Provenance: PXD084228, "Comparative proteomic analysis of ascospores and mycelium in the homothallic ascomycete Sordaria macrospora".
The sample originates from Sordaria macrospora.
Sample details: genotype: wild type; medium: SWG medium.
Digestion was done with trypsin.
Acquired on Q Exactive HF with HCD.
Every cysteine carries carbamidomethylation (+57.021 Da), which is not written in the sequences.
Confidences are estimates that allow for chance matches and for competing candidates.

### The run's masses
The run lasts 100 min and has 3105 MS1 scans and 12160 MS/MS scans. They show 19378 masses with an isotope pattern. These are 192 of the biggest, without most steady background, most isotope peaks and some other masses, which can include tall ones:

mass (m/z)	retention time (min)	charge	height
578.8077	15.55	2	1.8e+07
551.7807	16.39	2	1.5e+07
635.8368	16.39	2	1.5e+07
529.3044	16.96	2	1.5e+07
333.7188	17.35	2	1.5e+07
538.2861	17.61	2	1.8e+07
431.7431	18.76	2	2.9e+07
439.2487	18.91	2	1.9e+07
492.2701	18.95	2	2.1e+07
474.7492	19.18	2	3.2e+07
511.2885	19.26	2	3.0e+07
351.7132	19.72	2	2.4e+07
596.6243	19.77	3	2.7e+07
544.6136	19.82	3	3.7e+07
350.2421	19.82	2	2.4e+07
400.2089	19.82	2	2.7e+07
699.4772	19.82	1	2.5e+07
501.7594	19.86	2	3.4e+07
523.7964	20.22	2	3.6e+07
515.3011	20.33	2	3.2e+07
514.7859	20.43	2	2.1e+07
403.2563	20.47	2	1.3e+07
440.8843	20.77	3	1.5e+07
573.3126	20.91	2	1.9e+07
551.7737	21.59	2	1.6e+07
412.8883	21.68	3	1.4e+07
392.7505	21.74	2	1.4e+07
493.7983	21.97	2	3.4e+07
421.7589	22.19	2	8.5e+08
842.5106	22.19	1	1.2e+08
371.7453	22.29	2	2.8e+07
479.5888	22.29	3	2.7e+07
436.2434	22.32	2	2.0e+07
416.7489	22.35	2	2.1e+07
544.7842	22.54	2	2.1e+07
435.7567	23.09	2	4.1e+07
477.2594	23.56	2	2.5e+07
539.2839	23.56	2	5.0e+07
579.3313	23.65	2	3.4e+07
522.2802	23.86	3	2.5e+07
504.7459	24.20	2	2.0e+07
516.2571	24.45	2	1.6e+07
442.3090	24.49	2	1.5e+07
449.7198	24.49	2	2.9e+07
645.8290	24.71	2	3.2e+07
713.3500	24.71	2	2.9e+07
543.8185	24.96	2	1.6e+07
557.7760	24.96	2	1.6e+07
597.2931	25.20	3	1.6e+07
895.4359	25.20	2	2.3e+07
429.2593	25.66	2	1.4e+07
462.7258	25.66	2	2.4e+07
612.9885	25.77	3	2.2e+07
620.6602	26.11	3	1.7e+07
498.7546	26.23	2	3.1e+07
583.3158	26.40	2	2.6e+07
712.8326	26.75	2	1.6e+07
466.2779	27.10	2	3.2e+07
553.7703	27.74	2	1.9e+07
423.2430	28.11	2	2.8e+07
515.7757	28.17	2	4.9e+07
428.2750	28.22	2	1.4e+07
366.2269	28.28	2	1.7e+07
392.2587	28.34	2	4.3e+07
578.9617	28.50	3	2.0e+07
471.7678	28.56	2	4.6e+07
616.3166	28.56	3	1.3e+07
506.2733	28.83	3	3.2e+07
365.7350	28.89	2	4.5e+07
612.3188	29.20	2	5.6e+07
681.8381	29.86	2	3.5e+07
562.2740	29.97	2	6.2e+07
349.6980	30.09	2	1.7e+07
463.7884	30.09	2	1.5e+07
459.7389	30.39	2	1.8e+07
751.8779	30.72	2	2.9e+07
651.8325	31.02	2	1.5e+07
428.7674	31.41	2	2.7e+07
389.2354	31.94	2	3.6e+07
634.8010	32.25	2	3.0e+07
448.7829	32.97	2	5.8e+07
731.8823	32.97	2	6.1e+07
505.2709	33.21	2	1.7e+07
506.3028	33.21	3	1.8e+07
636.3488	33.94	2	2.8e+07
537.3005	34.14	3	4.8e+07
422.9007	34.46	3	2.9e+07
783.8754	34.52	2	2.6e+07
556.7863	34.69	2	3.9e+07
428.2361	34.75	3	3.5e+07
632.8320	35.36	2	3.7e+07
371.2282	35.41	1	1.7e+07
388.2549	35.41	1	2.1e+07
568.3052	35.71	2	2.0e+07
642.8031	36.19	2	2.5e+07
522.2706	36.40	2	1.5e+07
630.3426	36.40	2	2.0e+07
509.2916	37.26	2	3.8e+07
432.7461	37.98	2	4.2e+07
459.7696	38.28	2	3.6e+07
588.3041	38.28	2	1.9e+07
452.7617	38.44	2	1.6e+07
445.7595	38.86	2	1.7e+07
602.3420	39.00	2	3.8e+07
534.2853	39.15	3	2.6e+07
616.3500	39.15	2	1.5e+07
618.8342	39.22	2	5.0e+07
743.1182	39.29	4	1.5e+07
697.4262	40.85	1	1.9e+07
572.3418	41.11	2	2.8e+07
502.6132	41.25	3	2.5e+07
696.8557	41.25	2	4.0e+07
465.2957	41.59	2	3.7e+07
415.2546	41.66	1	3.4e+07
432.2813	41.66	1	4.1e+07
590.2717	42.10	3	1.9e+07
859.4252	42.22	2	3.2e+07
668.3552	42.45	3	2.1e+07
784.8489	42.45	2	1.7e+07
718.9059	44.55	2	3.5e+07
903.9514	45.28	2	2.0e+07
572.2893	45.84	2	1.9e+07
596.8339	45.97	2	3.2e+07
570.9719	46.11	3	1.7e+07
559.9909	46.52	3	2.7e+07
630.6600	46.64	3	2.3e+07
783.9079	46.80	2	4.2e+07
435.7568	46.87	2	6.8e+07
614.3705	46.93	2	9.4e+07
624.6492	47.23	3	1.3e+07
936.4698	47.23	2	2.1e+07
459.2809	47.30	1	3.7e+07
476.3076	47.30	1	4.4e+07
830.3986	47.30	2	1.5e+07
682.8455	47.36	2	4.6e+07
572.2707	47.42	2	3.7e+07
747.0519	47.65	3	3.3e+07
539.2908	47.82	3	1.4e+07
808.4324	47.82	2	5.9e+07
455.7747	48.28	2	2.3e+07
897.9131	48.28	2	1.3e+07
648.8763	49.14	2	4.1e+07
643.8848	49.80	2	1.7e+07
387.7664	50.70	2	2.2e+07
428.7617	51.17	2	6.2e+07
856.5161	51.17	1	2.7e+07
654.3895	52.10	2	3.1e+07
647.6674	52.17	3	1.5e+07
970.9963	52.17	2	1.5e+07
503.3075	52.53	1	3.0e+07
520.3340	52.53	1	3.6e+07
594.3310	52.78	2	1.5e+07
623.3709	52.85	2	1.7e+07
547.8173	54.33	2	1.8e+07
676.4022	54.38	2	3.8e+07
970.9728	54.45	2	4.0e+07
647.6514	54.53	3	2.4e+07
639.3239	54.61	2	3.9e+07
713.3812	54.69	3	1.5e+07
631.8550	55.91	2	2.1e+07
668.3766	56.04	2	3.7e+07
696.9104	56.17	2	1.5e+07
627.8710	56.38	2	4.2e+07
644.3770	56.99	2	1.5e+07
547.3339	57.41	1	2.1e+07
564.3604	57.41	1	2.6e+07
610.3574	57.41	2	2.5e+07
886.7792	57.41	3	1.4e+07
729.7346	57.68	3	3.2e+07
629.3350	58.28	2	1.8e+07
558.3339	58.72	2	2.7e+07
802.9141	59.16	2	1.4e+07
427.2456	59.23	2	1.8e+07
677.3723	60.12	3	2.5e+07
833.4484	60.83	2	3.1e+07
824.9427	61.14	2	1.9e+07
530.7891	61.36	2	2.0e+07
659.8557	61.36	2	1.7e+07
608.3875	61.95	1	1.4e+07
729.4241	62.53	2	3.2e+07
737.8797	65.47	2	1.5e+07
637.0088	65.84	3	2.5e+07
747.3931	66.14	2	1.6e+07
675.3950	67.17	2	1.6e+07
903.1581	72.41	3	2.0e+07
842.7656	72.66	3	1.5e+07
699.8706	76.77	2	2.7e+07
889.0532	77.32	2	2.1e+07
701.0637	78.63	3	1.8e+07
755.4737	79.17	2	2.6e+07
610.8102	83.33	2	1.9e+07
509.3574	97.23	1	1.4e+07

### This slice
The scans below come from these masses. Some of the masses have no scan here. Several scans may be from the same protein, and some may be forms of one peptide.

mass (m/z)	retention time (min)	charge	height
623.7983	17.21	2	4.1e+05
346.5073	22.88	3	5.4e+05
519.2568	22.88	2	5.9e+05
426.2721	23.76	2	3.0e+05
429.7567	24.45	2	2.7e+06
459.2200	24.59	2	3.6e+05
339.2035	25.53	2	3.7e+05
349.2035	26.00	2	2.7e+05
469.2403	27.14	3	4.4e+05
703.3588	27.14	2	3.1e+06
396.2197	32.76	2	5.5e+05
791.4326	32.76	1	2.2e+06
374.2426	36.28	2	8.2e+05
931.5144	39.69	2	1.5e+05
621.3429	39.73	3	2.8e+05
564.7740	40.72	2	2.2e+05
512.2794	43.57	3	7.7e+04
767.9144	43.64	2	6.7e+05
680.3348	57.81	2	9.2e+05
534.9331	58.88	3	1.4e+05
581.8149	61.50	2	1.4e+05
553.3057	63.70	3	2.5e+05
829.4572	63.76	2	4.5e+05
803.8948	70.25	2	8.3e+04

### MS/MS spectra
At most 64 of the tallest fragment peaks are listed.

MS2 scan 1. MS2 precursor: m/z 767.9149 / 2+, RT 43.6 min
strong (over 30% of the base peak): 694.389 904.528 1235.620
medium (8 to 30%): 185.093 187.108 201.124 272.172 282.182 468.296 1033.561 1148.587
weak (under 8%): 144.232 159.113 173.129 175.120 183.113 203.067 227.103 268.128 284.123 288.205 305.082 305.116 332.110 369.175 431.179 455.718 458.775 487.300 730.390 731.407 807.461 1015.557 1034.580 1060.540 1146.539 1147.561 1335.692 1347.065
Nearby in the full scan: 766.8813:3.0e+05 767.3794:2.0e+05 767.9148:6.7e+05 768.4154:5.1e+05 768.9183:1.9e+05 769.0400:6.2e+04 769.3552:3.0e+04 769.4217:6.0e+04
Peak annotations: 175.120 y1 +R, 272.172 y2 +P, 468.296 y4 +PV, 694.389 y6 +PE, 807.461 y7 +L, 904.528 y8 +P, 1033.561 y9 +E, 1148.587 y10 +D, 1235.620 y11 +S, 201.124 b2 +LS, 1015.557 y9-H2O, 183.113 b2-H2O, 282.182 b3-H2O, 173.129 a2, 159.113 SV-CO internal, 187.108 SV internal, 203.067 SD internal, 227.103 EP internal, 332.110 SDE internal, 431.179 VSDE internal
Assignment: LSVSDEPLPEPVPR (near certain, 99%)
From: Large ribosomal subunit protein uL29m (SMACR_01702, A0A8S9A6V5)

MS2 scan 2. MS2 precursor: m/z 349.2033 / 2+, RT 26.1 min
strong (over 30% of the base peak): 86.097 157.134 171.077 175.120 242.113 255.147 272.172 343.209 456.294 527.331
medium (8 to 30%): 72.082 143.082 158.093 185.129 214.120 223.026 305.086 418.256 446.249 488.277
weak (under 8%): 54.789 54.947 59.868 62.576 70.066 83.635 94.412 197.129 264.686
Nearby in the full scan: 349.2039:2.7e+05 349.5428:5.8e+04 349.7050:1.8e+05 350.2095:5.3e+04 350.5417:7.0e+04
Peak annotations: none made
Assignment: no reliable match

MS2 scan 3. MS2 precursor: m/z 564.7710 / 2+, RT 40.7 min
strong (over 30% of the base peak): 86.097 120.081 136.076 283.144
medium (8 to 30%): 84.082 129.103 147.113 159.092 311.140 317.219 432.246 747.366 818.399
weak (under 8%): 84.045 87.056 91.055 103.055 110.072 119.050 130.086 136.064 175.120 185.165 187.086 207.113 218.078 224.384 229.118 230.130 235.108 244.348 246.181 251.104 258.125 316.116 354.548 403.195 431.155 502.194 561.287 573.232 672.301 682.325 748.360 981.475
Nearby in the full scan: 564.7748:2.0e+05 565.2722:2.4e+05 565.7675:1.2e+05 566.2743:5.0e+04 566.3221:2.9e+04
Peak annotations: 147.113 y1 +K, 246.181 y2 +V, 317.219 y3 +A, 432.246 y4 +D, 561.287 y5 +E, 747.366 y6 +W, 818.399 y7 +A, 981.475 y8 +Y, 311.140 b2 +FY, 129.103 y1-H2O, 130.086 y1-NH3, 283.144 a2, 207.113 YA-CO internal, 230.130 AW-CO internal, 235.108 YA internal, 258.125 AW internal, 316.116 EDA internal, 431.155 WED internal, 502.194 AWED internal, 84.045 E-H2O immonium, 84.082 K-NH3 immonium, 120.081 F immonium, 136.076 Y immonium, 159.092 W immonium
Assignment: FYAWEDAVK (near certain, 99%)
From: Large ribosomal subunit protein uL29m (SMACR_01702, A0A8S9A6V5)

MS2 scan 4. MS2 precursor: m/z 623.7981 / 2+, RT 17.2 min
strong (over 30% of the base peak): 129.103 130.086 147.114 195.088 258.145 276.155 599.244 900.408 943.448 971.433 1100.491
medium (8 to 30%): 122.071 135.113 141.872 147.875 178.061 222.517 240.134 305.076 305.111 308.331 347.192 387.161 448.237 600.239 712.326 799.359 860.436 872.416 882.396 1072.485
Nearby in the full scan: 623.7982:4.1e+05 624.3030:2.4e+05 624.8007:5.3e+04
Peak annotations: 147.114 y1 +K, 276.155 y2 +E, 347.192 y3 +A, 448.237 y4 +T, 860.436 y8, 387.161 b3 +[+27.9949]-SDR, 599.244 b5 +PD, 712.326 b6 +L, 799.359 b7 +S, 900.408 b8 +T, 971.433 b9 +A, 1100.491 b10 +E, 129.103 y1-H2O, 130.086 y1-NH3, 258.145 y2-H2O, 882.396 b8-H2O, 872.416 a8, 943.448 a9, 1072.485 a10
Assignment: [+27.9949]-SDRPDLSTAEK (likely, 70%) or S[+27.9949]DRPDLSTAEK (long shot, 15%)
These differ only in where the modification sits.
From: Probable electron transfer flavoprotein subunit alpha (SMACR_01843, A0A8S9A3W1)

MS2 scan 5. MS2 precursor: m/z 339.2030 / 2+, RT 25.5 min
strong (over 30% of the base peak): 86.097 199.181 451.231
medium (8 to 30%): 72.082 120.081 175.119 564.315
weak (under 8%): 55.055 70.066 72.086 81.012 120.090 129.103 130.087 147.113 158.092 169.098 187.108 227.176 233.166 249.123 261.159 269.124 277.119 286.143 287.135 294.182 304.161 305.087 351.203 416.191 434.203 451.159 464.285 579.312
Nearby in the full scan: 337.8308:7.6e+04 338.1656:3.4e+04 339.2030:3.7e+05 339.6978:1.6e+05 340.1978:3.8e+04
Peak annotations: 147.113 y1 +K, 294.182 y2 +F, 351.203 y3 +G, 464.285 y4 +L, 261.159 y5++ +G, 130.087 y1-NH3, 129.103 a2, 72.082 V immonium, 86.097 L/I immonium, 120.081 F immonium
Assignment: GVGLGFK (very likely, 85%)
From: G-patch domain-containing protein (SMACR_07480, A0A8S8ZE91)

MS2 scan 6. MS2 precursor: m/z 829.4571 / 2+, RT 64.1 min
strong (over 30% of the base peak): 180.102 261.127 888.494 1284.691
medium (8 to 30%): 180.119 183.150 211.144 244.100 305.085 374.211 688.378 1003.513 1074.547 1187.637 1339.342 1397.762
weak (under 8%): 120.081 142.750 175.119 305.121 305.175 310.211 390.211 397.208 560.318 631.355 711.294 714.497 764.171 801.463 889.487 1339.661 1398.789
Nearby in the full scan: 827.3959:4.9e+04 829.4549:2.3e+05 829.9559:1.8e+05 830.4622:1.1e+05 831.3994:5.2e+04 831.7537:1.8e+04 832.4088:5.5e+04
Peak annotations: 175.119 y1 +R, 390.211 y4 +GAS, 560.318 y6 +AV, 631.355 y7 +A, 688.378 y8 +G, 801.463 y9 +L, 888.494 y10 +S, 1003.513 y11 +D, 1074.547 y12 +A, 1187.637 y13 +L, 1284.691 y14 +P, 1397.762 y15 +L, 261.127 b2 +IM[+15.9949], 374.211 b3 +L, 310.211 b3-CH4SO, 183.150 LP-CO internal, 211.144 LP internal, 397.208 PLAD internal
Assignment: IM[+15.9949]LPLADSLGAAVGASR (near certain, 99%)
From: Probable electron transfer flavoprotein subunit alpha (SMACR_01843, A0A8S9A3W1)

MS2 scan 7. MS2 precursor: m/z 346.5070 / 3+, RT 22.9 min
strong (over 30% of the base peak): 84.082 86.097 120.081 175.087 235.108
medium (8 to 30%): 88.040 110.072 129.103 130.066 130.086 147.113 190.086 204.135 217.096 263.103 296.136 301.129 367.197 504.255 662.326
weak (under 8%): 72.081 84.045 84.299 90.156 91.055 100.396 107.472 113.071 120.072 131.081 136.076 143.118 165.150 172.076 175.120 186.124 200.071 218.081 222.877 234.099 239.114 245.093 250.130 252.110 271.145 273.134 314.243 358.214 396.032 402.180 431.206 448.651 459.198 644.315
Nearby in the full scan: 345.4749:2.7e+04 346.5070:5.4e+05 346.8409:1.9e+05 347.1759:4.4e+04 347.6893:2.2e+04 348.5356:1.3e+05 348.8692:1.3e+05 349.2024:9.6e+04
Peak annotations: 147.113 y1 +K, 204.135 y2 +G, 367.197 y3 +Y, 504.255 y4 +H, 662.326 y6 +GT, 263.103 b2 +DF, 129.103 y1-H2O, 130.086 y1-NH3, 186.124 y2-H2O, 644.315 y6-H2O, 245.093 b2-H2O, 88.040 a1, 235.108 a2, 239.114 TH internal, 273.134 HY-CO internal, 296.136 GTH internal, 301.129 HY internal, 402.180 THY internal, 459.198 GTHY internal, 84.082 K-NH3 immonium, 86.097 L/I immonium, 110.072 H immonium, 120.081 F immonium, 136.076 Y immonium
Assignment: DFLGTHYGK (near certain, 99%)
From: Uncharacterized protein (SMACR_07799, A0A8S8ZII8)

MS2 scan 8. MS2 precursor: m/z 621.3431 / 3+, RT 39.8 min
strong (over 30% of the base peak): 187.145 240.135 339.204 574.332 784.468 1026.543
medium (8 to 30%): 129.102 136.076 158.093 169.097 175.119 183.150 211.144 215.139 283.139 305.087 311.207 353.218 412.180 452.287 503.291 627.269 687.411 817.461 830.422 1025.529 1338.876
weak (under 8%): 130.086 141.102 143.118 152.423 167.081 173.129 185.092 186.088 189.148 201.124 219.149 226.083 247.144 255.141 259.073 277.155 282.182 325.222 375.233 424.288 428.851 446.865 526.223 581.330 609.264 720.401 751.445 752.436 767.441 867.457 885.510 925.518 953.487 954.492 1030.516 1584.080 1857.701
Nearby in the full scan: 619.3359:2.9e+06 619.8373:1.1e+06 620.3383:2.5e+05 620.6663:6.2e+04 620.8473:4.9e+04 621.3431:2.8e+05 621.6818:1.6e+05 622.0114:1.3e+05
Peak annotations: 175.119 y1 +R, 375.233 y3 +SI, 503.291 y4 +Q, 574.332 y5 +A, 687.411 y6 +I, 784.468 y7 +P, 885.510 y8 +T, 211.144 b2 +IP, 282.182 b3 +A, 353.218 b4 +A, 452.287 b5 +V, 158.093 y1-NH3, 767.441 y7-NH3, 183.150 a2, 325.222 a4, 240.135 PAA internal, 283.139 PGQ internal, 339.204 PAAV internal, 412.180 PGQE internal, 526.223 PGQEN internal, 627.269 PGQENT internal
Assignment: IPAAVPGQENTPIAQSIR (near certain, 99%)
From: FAR1 domain-containing protein (SMACR_02129, A0A8S8ZYL8)

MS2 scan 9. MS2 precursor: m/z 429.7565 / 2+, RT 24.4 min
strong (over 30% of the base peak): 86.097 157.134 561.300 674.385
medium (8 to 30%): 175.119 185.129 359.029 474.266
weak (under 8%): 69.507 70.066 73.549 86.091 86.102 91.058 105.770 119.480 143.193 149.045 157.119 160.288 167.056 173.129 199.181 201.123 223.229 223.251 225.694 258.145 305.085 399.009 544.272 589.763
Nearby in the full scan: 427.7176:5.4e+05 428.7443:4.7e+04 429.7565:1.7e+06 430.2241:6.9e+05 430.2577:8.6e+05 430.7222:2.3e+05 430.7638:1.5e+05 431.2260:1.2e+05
Peak annotations: 175.119 y1 +R, 474.266 y4 +GLE, 561.300 y5 +S, 674.385 y6 +I, 185.129 b2 +AI, 544.272 y5-NH3, 157.134 a2, 173.129 IS-CO internal, 201.123 IS internal, 258.145 ISG internal, 86.097 L/I immonium
Assignment: AIISGLER (very likely, 95%)
From: Eukaryotic translation initiation factor 3 subunit K (SMACR_06053, A0A8S8ZHC4)

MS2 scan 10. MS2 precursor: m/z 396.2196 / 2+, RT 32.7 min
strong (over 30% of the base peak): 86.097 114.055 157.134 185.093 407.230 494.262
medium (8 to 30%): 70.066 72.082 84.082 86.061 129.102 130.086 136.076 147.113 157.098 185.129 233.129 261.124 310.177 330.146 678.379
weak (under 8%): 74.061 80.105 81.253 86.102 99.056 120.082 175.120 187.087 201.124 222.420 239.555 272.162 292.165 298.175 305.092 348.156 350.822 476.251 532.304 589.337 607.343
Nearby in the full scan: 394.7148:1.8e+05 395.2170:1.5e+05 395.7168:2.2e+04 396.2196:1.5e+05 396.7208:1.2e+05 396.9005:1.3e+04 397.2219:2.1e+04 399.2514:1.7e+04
Peak annotations: 147.113 y1 +K, 310.177 y2 +Y, 407.230 y3 +P, 494.262 y4 +S, 607.343 y5 +L, 678.379 y6 +A, 114.055 b1 +[+42.0106]-A, 185.093 b2 +A, 298.175 b3 +L, 129.102 y1-H2O, 130.086 y1-NH3, 292.165 y2-H2O, 476.251 y4-H2O, 589.337 y5-H2O, 86.061 a1, 157.098 a2, 157.134 AL-CO internal, 185.129 AL internal, 201.124 LS internal, 233.129 PY-CO internal, 261.124 PY internal, 272.162 ALS internal, 330.146 SPY-H2O internal, 348.156 SPY internal, 70.066 P immonium, 84.082 K-NH3 immonium, 86.097 L/I immonium, 136.076 Y immonium
Assignment: [+42.0106]-AALSPYK (near certain, 99%)
From: Orotate phosphoribosyltransferase (SMACR_01699, A0A8S9A5H5)

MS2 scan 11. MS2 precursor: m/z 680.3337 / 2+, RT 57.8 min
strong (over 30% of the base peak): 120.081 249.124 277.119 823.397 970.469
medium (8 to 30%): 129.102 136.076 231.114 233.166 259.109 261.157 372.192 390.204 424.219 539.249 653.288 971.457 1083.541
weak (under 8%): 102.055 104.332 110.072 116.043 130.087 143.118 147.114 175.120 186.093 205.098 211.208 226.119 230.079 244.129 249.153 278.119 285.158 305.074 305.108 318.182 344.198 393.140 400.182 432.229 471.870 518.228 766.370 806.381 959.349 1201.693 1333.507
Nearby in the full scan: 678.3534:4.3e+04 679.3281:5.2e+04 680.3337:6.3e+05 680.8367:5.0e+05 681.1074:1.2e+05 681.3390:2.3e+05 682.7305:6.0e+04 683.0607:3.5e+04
Peak annotations: 147.114 y1 +K, 261.157 y2 +N, 424.219 y3 +Y, 539.249 y4 +D, 653.288 y5 +N, 766.370 y6 +L, 823.397 y7 +G, 970.469 y8 +F, 1083.541 y9 +L, 277.119 b2 +EF, 390.204 b3 +L, 129.102 y1-H2O, 130.087 y1-NH3, 244.129 y2-NH3, 806.381 y7-NH3, 259.109 b2-H2O, 372.192 b3-H2O, 102.055 a1, 249.124 a2, 205.098 FG internal, 230.079 ND internal, 285.158 GLN internal, 318.182 LFG internal, 393.140 NDY internal, 400.182 GLND internal, 432.229 FGLN internal, 120.081 F immonium, 136.076 Y immonium
Assignment: EFLFGLNDYNK (near certain, 99%)
From: Uncharacterized protein (SMACR_07799, A0A8S8ZII8)

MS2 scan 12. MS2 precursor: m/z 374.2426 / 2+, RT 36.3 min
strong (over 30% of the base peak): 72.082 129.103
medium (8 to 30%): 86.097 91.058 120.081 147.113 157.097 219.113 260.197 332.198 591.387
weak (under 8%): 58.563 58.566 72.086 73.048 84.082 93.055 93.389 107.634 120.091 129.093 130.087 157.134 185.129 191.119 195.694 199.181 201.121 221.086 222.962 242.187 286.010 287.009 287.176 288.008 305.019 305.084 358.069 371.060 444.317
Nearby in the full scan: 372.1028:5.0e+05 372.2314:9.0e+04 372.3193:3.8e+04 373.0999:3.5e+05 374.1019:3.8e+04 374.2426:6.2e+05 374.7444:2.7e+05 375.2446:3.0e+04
Peak annotations: 147.113 y1 +K, 260.197 y2 +I, 444.317 y4 +AI, 591.387 y5 +F, 157.097 b2 +GV, 130.087 y1-NH3, 242.187 y2-H2O, 129.103 a2, 157.134 AI-CO internal, 185.129 AI internal, 191.119 FA-CO internal, 219.113 FA internal, 332.198 FAI internal, 72.082 V immonium, 84.082 K-NH3 immonium, 86.097 L/I immonium, 120.081 F immonium
Assignment: GVFAIIK (very likely, 90%)
From: Uncharacterized protein (SMACR_07799, A0A8S8ZII8)

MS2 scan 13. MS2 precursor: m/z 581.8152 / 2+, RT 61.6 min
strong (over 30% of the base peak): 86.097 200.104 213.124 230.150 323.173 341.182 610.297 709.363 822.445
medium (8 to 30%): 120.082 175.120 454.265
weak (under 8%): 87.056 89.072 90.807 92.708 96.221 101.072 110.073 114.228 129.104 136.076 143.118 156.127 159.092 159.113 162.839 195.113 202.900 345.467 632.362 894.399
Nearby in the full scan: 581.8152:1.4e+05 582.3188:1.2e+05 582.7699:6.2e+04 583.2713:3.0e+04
Peak annotations: 175.120 y1 +R, 610.297 y5, 709.363 y6 +V, 822.445 y7 +L, 213.124 b2 +[+27.9949]-IA, 341.182 b3 +Q, 454.265 b4 +L, 195.113 b2-H2O, 323.173 b3-H2O, 200.104 AQ internal, 86.097 L/I immonium, 101.072 Q immonium, 136.076 Y immonium
Assignment: [+27.9949]-IAQLVGQSYR (very likely, 85%)
From: Eukaryotic translation initiation factor 3 subunit K (SMACR_06053, A0A8S8ZHC4)

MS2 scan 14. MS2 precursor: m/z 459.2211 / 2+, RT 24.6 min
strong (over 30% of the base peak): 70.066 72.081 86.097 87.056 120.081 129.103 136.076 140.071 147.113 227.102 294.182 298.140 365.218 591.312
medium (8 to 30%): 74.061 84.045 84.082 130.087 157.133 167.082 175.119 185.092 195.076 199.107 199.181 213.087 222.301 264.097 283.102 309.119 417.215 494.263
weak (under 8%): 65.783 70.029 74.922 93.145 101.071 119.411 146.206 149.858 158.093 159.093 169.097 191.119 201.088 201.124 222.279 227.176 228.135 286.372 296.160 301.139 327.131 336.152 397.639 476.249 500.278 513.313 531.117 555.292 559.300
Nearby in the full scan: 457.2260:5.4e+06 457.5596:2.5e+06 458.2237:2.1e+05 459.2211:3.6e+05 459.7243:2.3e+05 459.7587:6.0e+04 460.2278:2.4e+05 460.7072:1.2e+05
Peak annotations: 147.113 y1 +K, 294.182 y2 +F, 365.218 y3 +A, 494.263 y4 +E, 591.312 y5 +P, 296.160 y5++, 213.087 b2 +[-17.0265]-QT, 327.131 b3 +N, 129.103 y1-H2O, 130.087 y1-NH3, 476.249 y4-H2O, 195.076 b2-H2O, 309.119 b3-H2O, 84.045 a1, 185.092 a2, 298.140 PEA internal, 70.066 P immonium, 74.061 T immonium, 84.082 K-NH3 immonium, 87.056 N immonium, 101.071 Q immonium, 120.081 F immonium
Assignment: [-17.0265]-QTNPEAFK (near certain, 99%)
From: Uncharacterized protein (SMACR_07799, A0A8S8ZII8)

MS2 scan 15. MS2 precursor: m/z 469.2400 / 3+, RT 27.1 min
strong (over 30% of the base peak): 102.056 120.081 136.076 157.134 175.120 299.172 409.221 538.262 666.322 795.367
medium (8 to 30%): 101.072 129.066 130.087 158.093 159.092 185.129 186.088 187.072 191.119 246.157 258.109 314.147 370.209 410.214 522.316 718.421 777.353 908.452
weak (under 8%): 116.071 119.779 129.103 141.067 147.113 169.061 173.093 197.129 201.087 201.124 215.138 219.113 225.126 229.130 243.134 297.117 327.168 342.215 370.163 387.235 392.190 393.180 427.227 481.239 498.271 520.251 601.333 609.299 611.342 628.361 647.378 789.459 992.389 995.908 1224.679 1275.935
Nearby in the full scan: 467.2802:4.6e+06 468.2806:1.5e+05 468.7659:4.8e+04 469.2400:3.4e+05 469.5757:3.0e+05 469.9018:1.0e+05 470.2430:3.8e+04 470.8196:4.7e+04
Peak annotations: 175.120 y1 +R, 246.157 y2 +A, 409.221 y3 +Y, 538.262 y4 +E, 609.299 y5 +A, 666.322 y6 +G, 795.367 y7 +E, 908.452 y8 +L, 185.129 b2 +AL, 299.172 b3 +N, 370.209 b4 +A, 498.271 b5 +Q, 158.093 y1-NH3, 229.130 y2-NH3, 392.190 y3-NH3, 520.251 y4-H2O, 777.353 y7-H2O, 481.239 b5-NH3, 157.134 a2, 342.215 a4, 129.066 GA internal, 169.061 EG-H2O internal, 173.093 AE-CO internal, 186.088 NA internal, 187.072 EG internal, 201.087 AE internal, 215.138 LE-CO internal, 225.126 LE-H2O internal, 243.134 LE internal, 258.109 EGA internal, 314.147 NAQ internal, 101.072 Q immonium, 102.056 E immonium, 136.076 Y immonium
Assignment: ALNAQLEGAEYAR (near certain, 99%)
From: Eukaryotic translation initiation factor 3 subunit K (SMACR_06053, A0A8S8ZHC4)

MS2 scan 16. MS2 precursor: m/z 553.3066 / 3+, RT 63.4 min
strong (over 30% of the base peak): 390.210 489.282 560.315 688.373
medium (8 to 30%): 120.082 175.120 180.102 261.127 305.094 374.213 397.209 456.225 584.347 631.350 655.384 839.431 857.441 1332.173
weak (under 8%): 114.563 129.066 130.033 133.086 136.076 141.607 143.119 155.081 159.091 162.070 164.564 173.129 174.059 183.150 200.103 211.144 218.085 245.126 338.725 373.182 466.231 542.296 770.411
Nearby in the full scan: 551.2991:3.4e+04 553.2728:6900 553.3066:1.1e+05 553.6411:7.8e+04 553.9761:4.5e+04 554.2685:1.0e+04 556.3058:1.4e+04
The same neutral mass as scan 6, at another charge. Recurring here: that scan's b2, b3, y1, y4, y6, y7 and y8.
Peak annotations: 175.120 y1 +R, 390.210 y4 +GAS, 489.282 y5 +V, 560.315 y6 +A, 631.350 y7 +A, 688.373 y8 +G, 261.127 b2 +IM[+15.9949], 374.213 b3 +L, 584.347 b5 +PL, 655.384 b6 +A, 770.411 b7 +D, 857.441 b8 +S, 245.126 y2-NH3, 373.182 y4-NH3, 839.431 b8-H2O, 129.066 GA internal, 183.150 LP-CO internal, 200.103 GAA internal, 211.144 LP internal, 397.209 PLAD internal
Assignment: IM[+15.9949]LPLADSLGAAVGASR (near certain, 99%)
From: Probable electron transfer flavoprotein subunit alpha (SMACR_01843, A0A8S9A3W1)

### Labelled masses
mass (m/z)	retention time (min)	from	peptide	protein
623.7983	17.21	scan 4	[+27.9949]-SDRPDLSTAEK (site uncertain)	Probable electron transfer flavoprotein subunit alpha (A0A8S9A3W1)
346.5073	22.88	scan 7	DFLGTHYGK	Uncharacterized protein (A0A8S8ZII8)
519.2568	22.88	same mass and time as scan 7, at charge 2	DFLGTHYGK	Uncharacterized protein (A0A8S8ZII8)
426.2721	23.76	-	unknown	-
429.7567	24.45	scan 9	AIISGLER	Eukaryotic translation initiation factor 3 subunit K (A0A8S8ZHC4)
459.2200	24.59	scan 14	[-17.0265]-QTNPEAFK	Uncharacterized protein (A0A8S8ZII8)
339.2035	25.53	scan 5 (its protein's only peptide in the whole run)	GVGLGFK	G-patch domain-containing protein (A0A8S8ZE91) (rests on one peptide)
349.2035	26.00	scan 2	unknown	-
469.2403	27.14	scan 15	ALNAQLEGAEYAR	Eukaryotic translation initiation factor 3 subunit K (A0A8S8ZHC4)
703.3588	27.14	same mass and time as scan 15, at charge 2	ALNAQLEGAEYAR	Eukaryotic translation initiation factor 3 subunit K (A0A8S8ZHC4)
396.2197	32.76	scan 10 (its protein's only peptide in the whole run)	[+42.0106]-AALSPYK	Orotate phosphoribosyltransferase (A0A8S9A5H5) (rests on one peptide)
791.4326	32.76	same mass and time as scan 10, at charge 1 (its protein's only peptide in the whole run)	[+42.0106]-AALSPYK	Orotate phosphoribosyltransferase (A0A8S9A5H5) (rests on one peptide)
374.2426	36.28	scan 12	GVFAIIK	Uncharacterized protein (A0A8S8ZII8)
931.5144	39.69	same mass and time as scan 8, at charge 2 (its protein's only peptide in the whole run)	IPAAVPGQENTPIAQSIR	FAR1 domain-containing protein (A0A8S8ZYL8) (rests on one peptide)
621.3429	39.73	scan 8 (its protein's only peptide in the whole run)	IPAAVPGQENTPIAQSIR	FAR1 domain-containing protein (A0A8S8ZYL8) (rests on one peptide)
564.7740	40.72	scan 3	FYAWEDAVK	Large ribosomal subunit protein uL29m (A0A8S9A6V5)
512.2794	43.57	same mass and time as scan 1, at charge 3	LSVSDEPLPEPVPR	Large ribosomal subunit protein uL29m (A0A8S9A6V5)
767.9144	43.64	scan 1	LSVSDEPLPEPVPR	Large ribosomal subunit protein uL29m (A0A8S9A6V5)
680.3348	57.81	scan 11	EFLFGLNDYNK	Uncharacterized protein (A0A8S8ZII8)
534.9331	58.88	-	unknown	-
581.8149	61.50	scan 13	[+27.9949]-IAQLVGQSYR	Eukaryotic translation initiation factor 3 subunit K (A0A8S8ZHC4)
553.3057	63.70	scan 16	IM[+15.9949]LPLADSLGAAVGASR	Probable electron transfer flavoprotein subunit alpha (A0A8S9A3W1)
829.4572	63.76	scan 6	IM[+15.9949]LPLADSLGAAVGASR	Probable electron transfer flavoprotein subunit alpha (A0A8S9A3W1)
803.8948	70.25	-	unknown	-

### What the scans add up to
- Scans 1 and 3: 2 peptides of Large ribosomal subunit protein uL29m (SMACR_01702, A0A8S9A6V5). These scans cover residues 75-88 and 194-202 of its 267 residues.
- Scans 4, 6 and 16: 2 peptides of Probable electron transfer flavoprotein subunit alpha (SMACR_01843, A0A8S9A3W1). These scans cover residues 222-232 and 249-265 of its 349 residues.
- Scans 7, 11, 12 and 14: 4 peptides of Uncharacterized protein (SMACR_07799, A0A8S8ZII8). These scans cover residues 102-110, 151-158, 161-167 and 201-211 of its 304 residues.
- Scans 9, 13 and 15: 3 peptides of Eukaryotic translation initiation factor 3 subunit K (SMACR_06053, A0A8S8ZHC4). These scans cover residues 15-22, 115-127 and 156-165 of its 237 residues.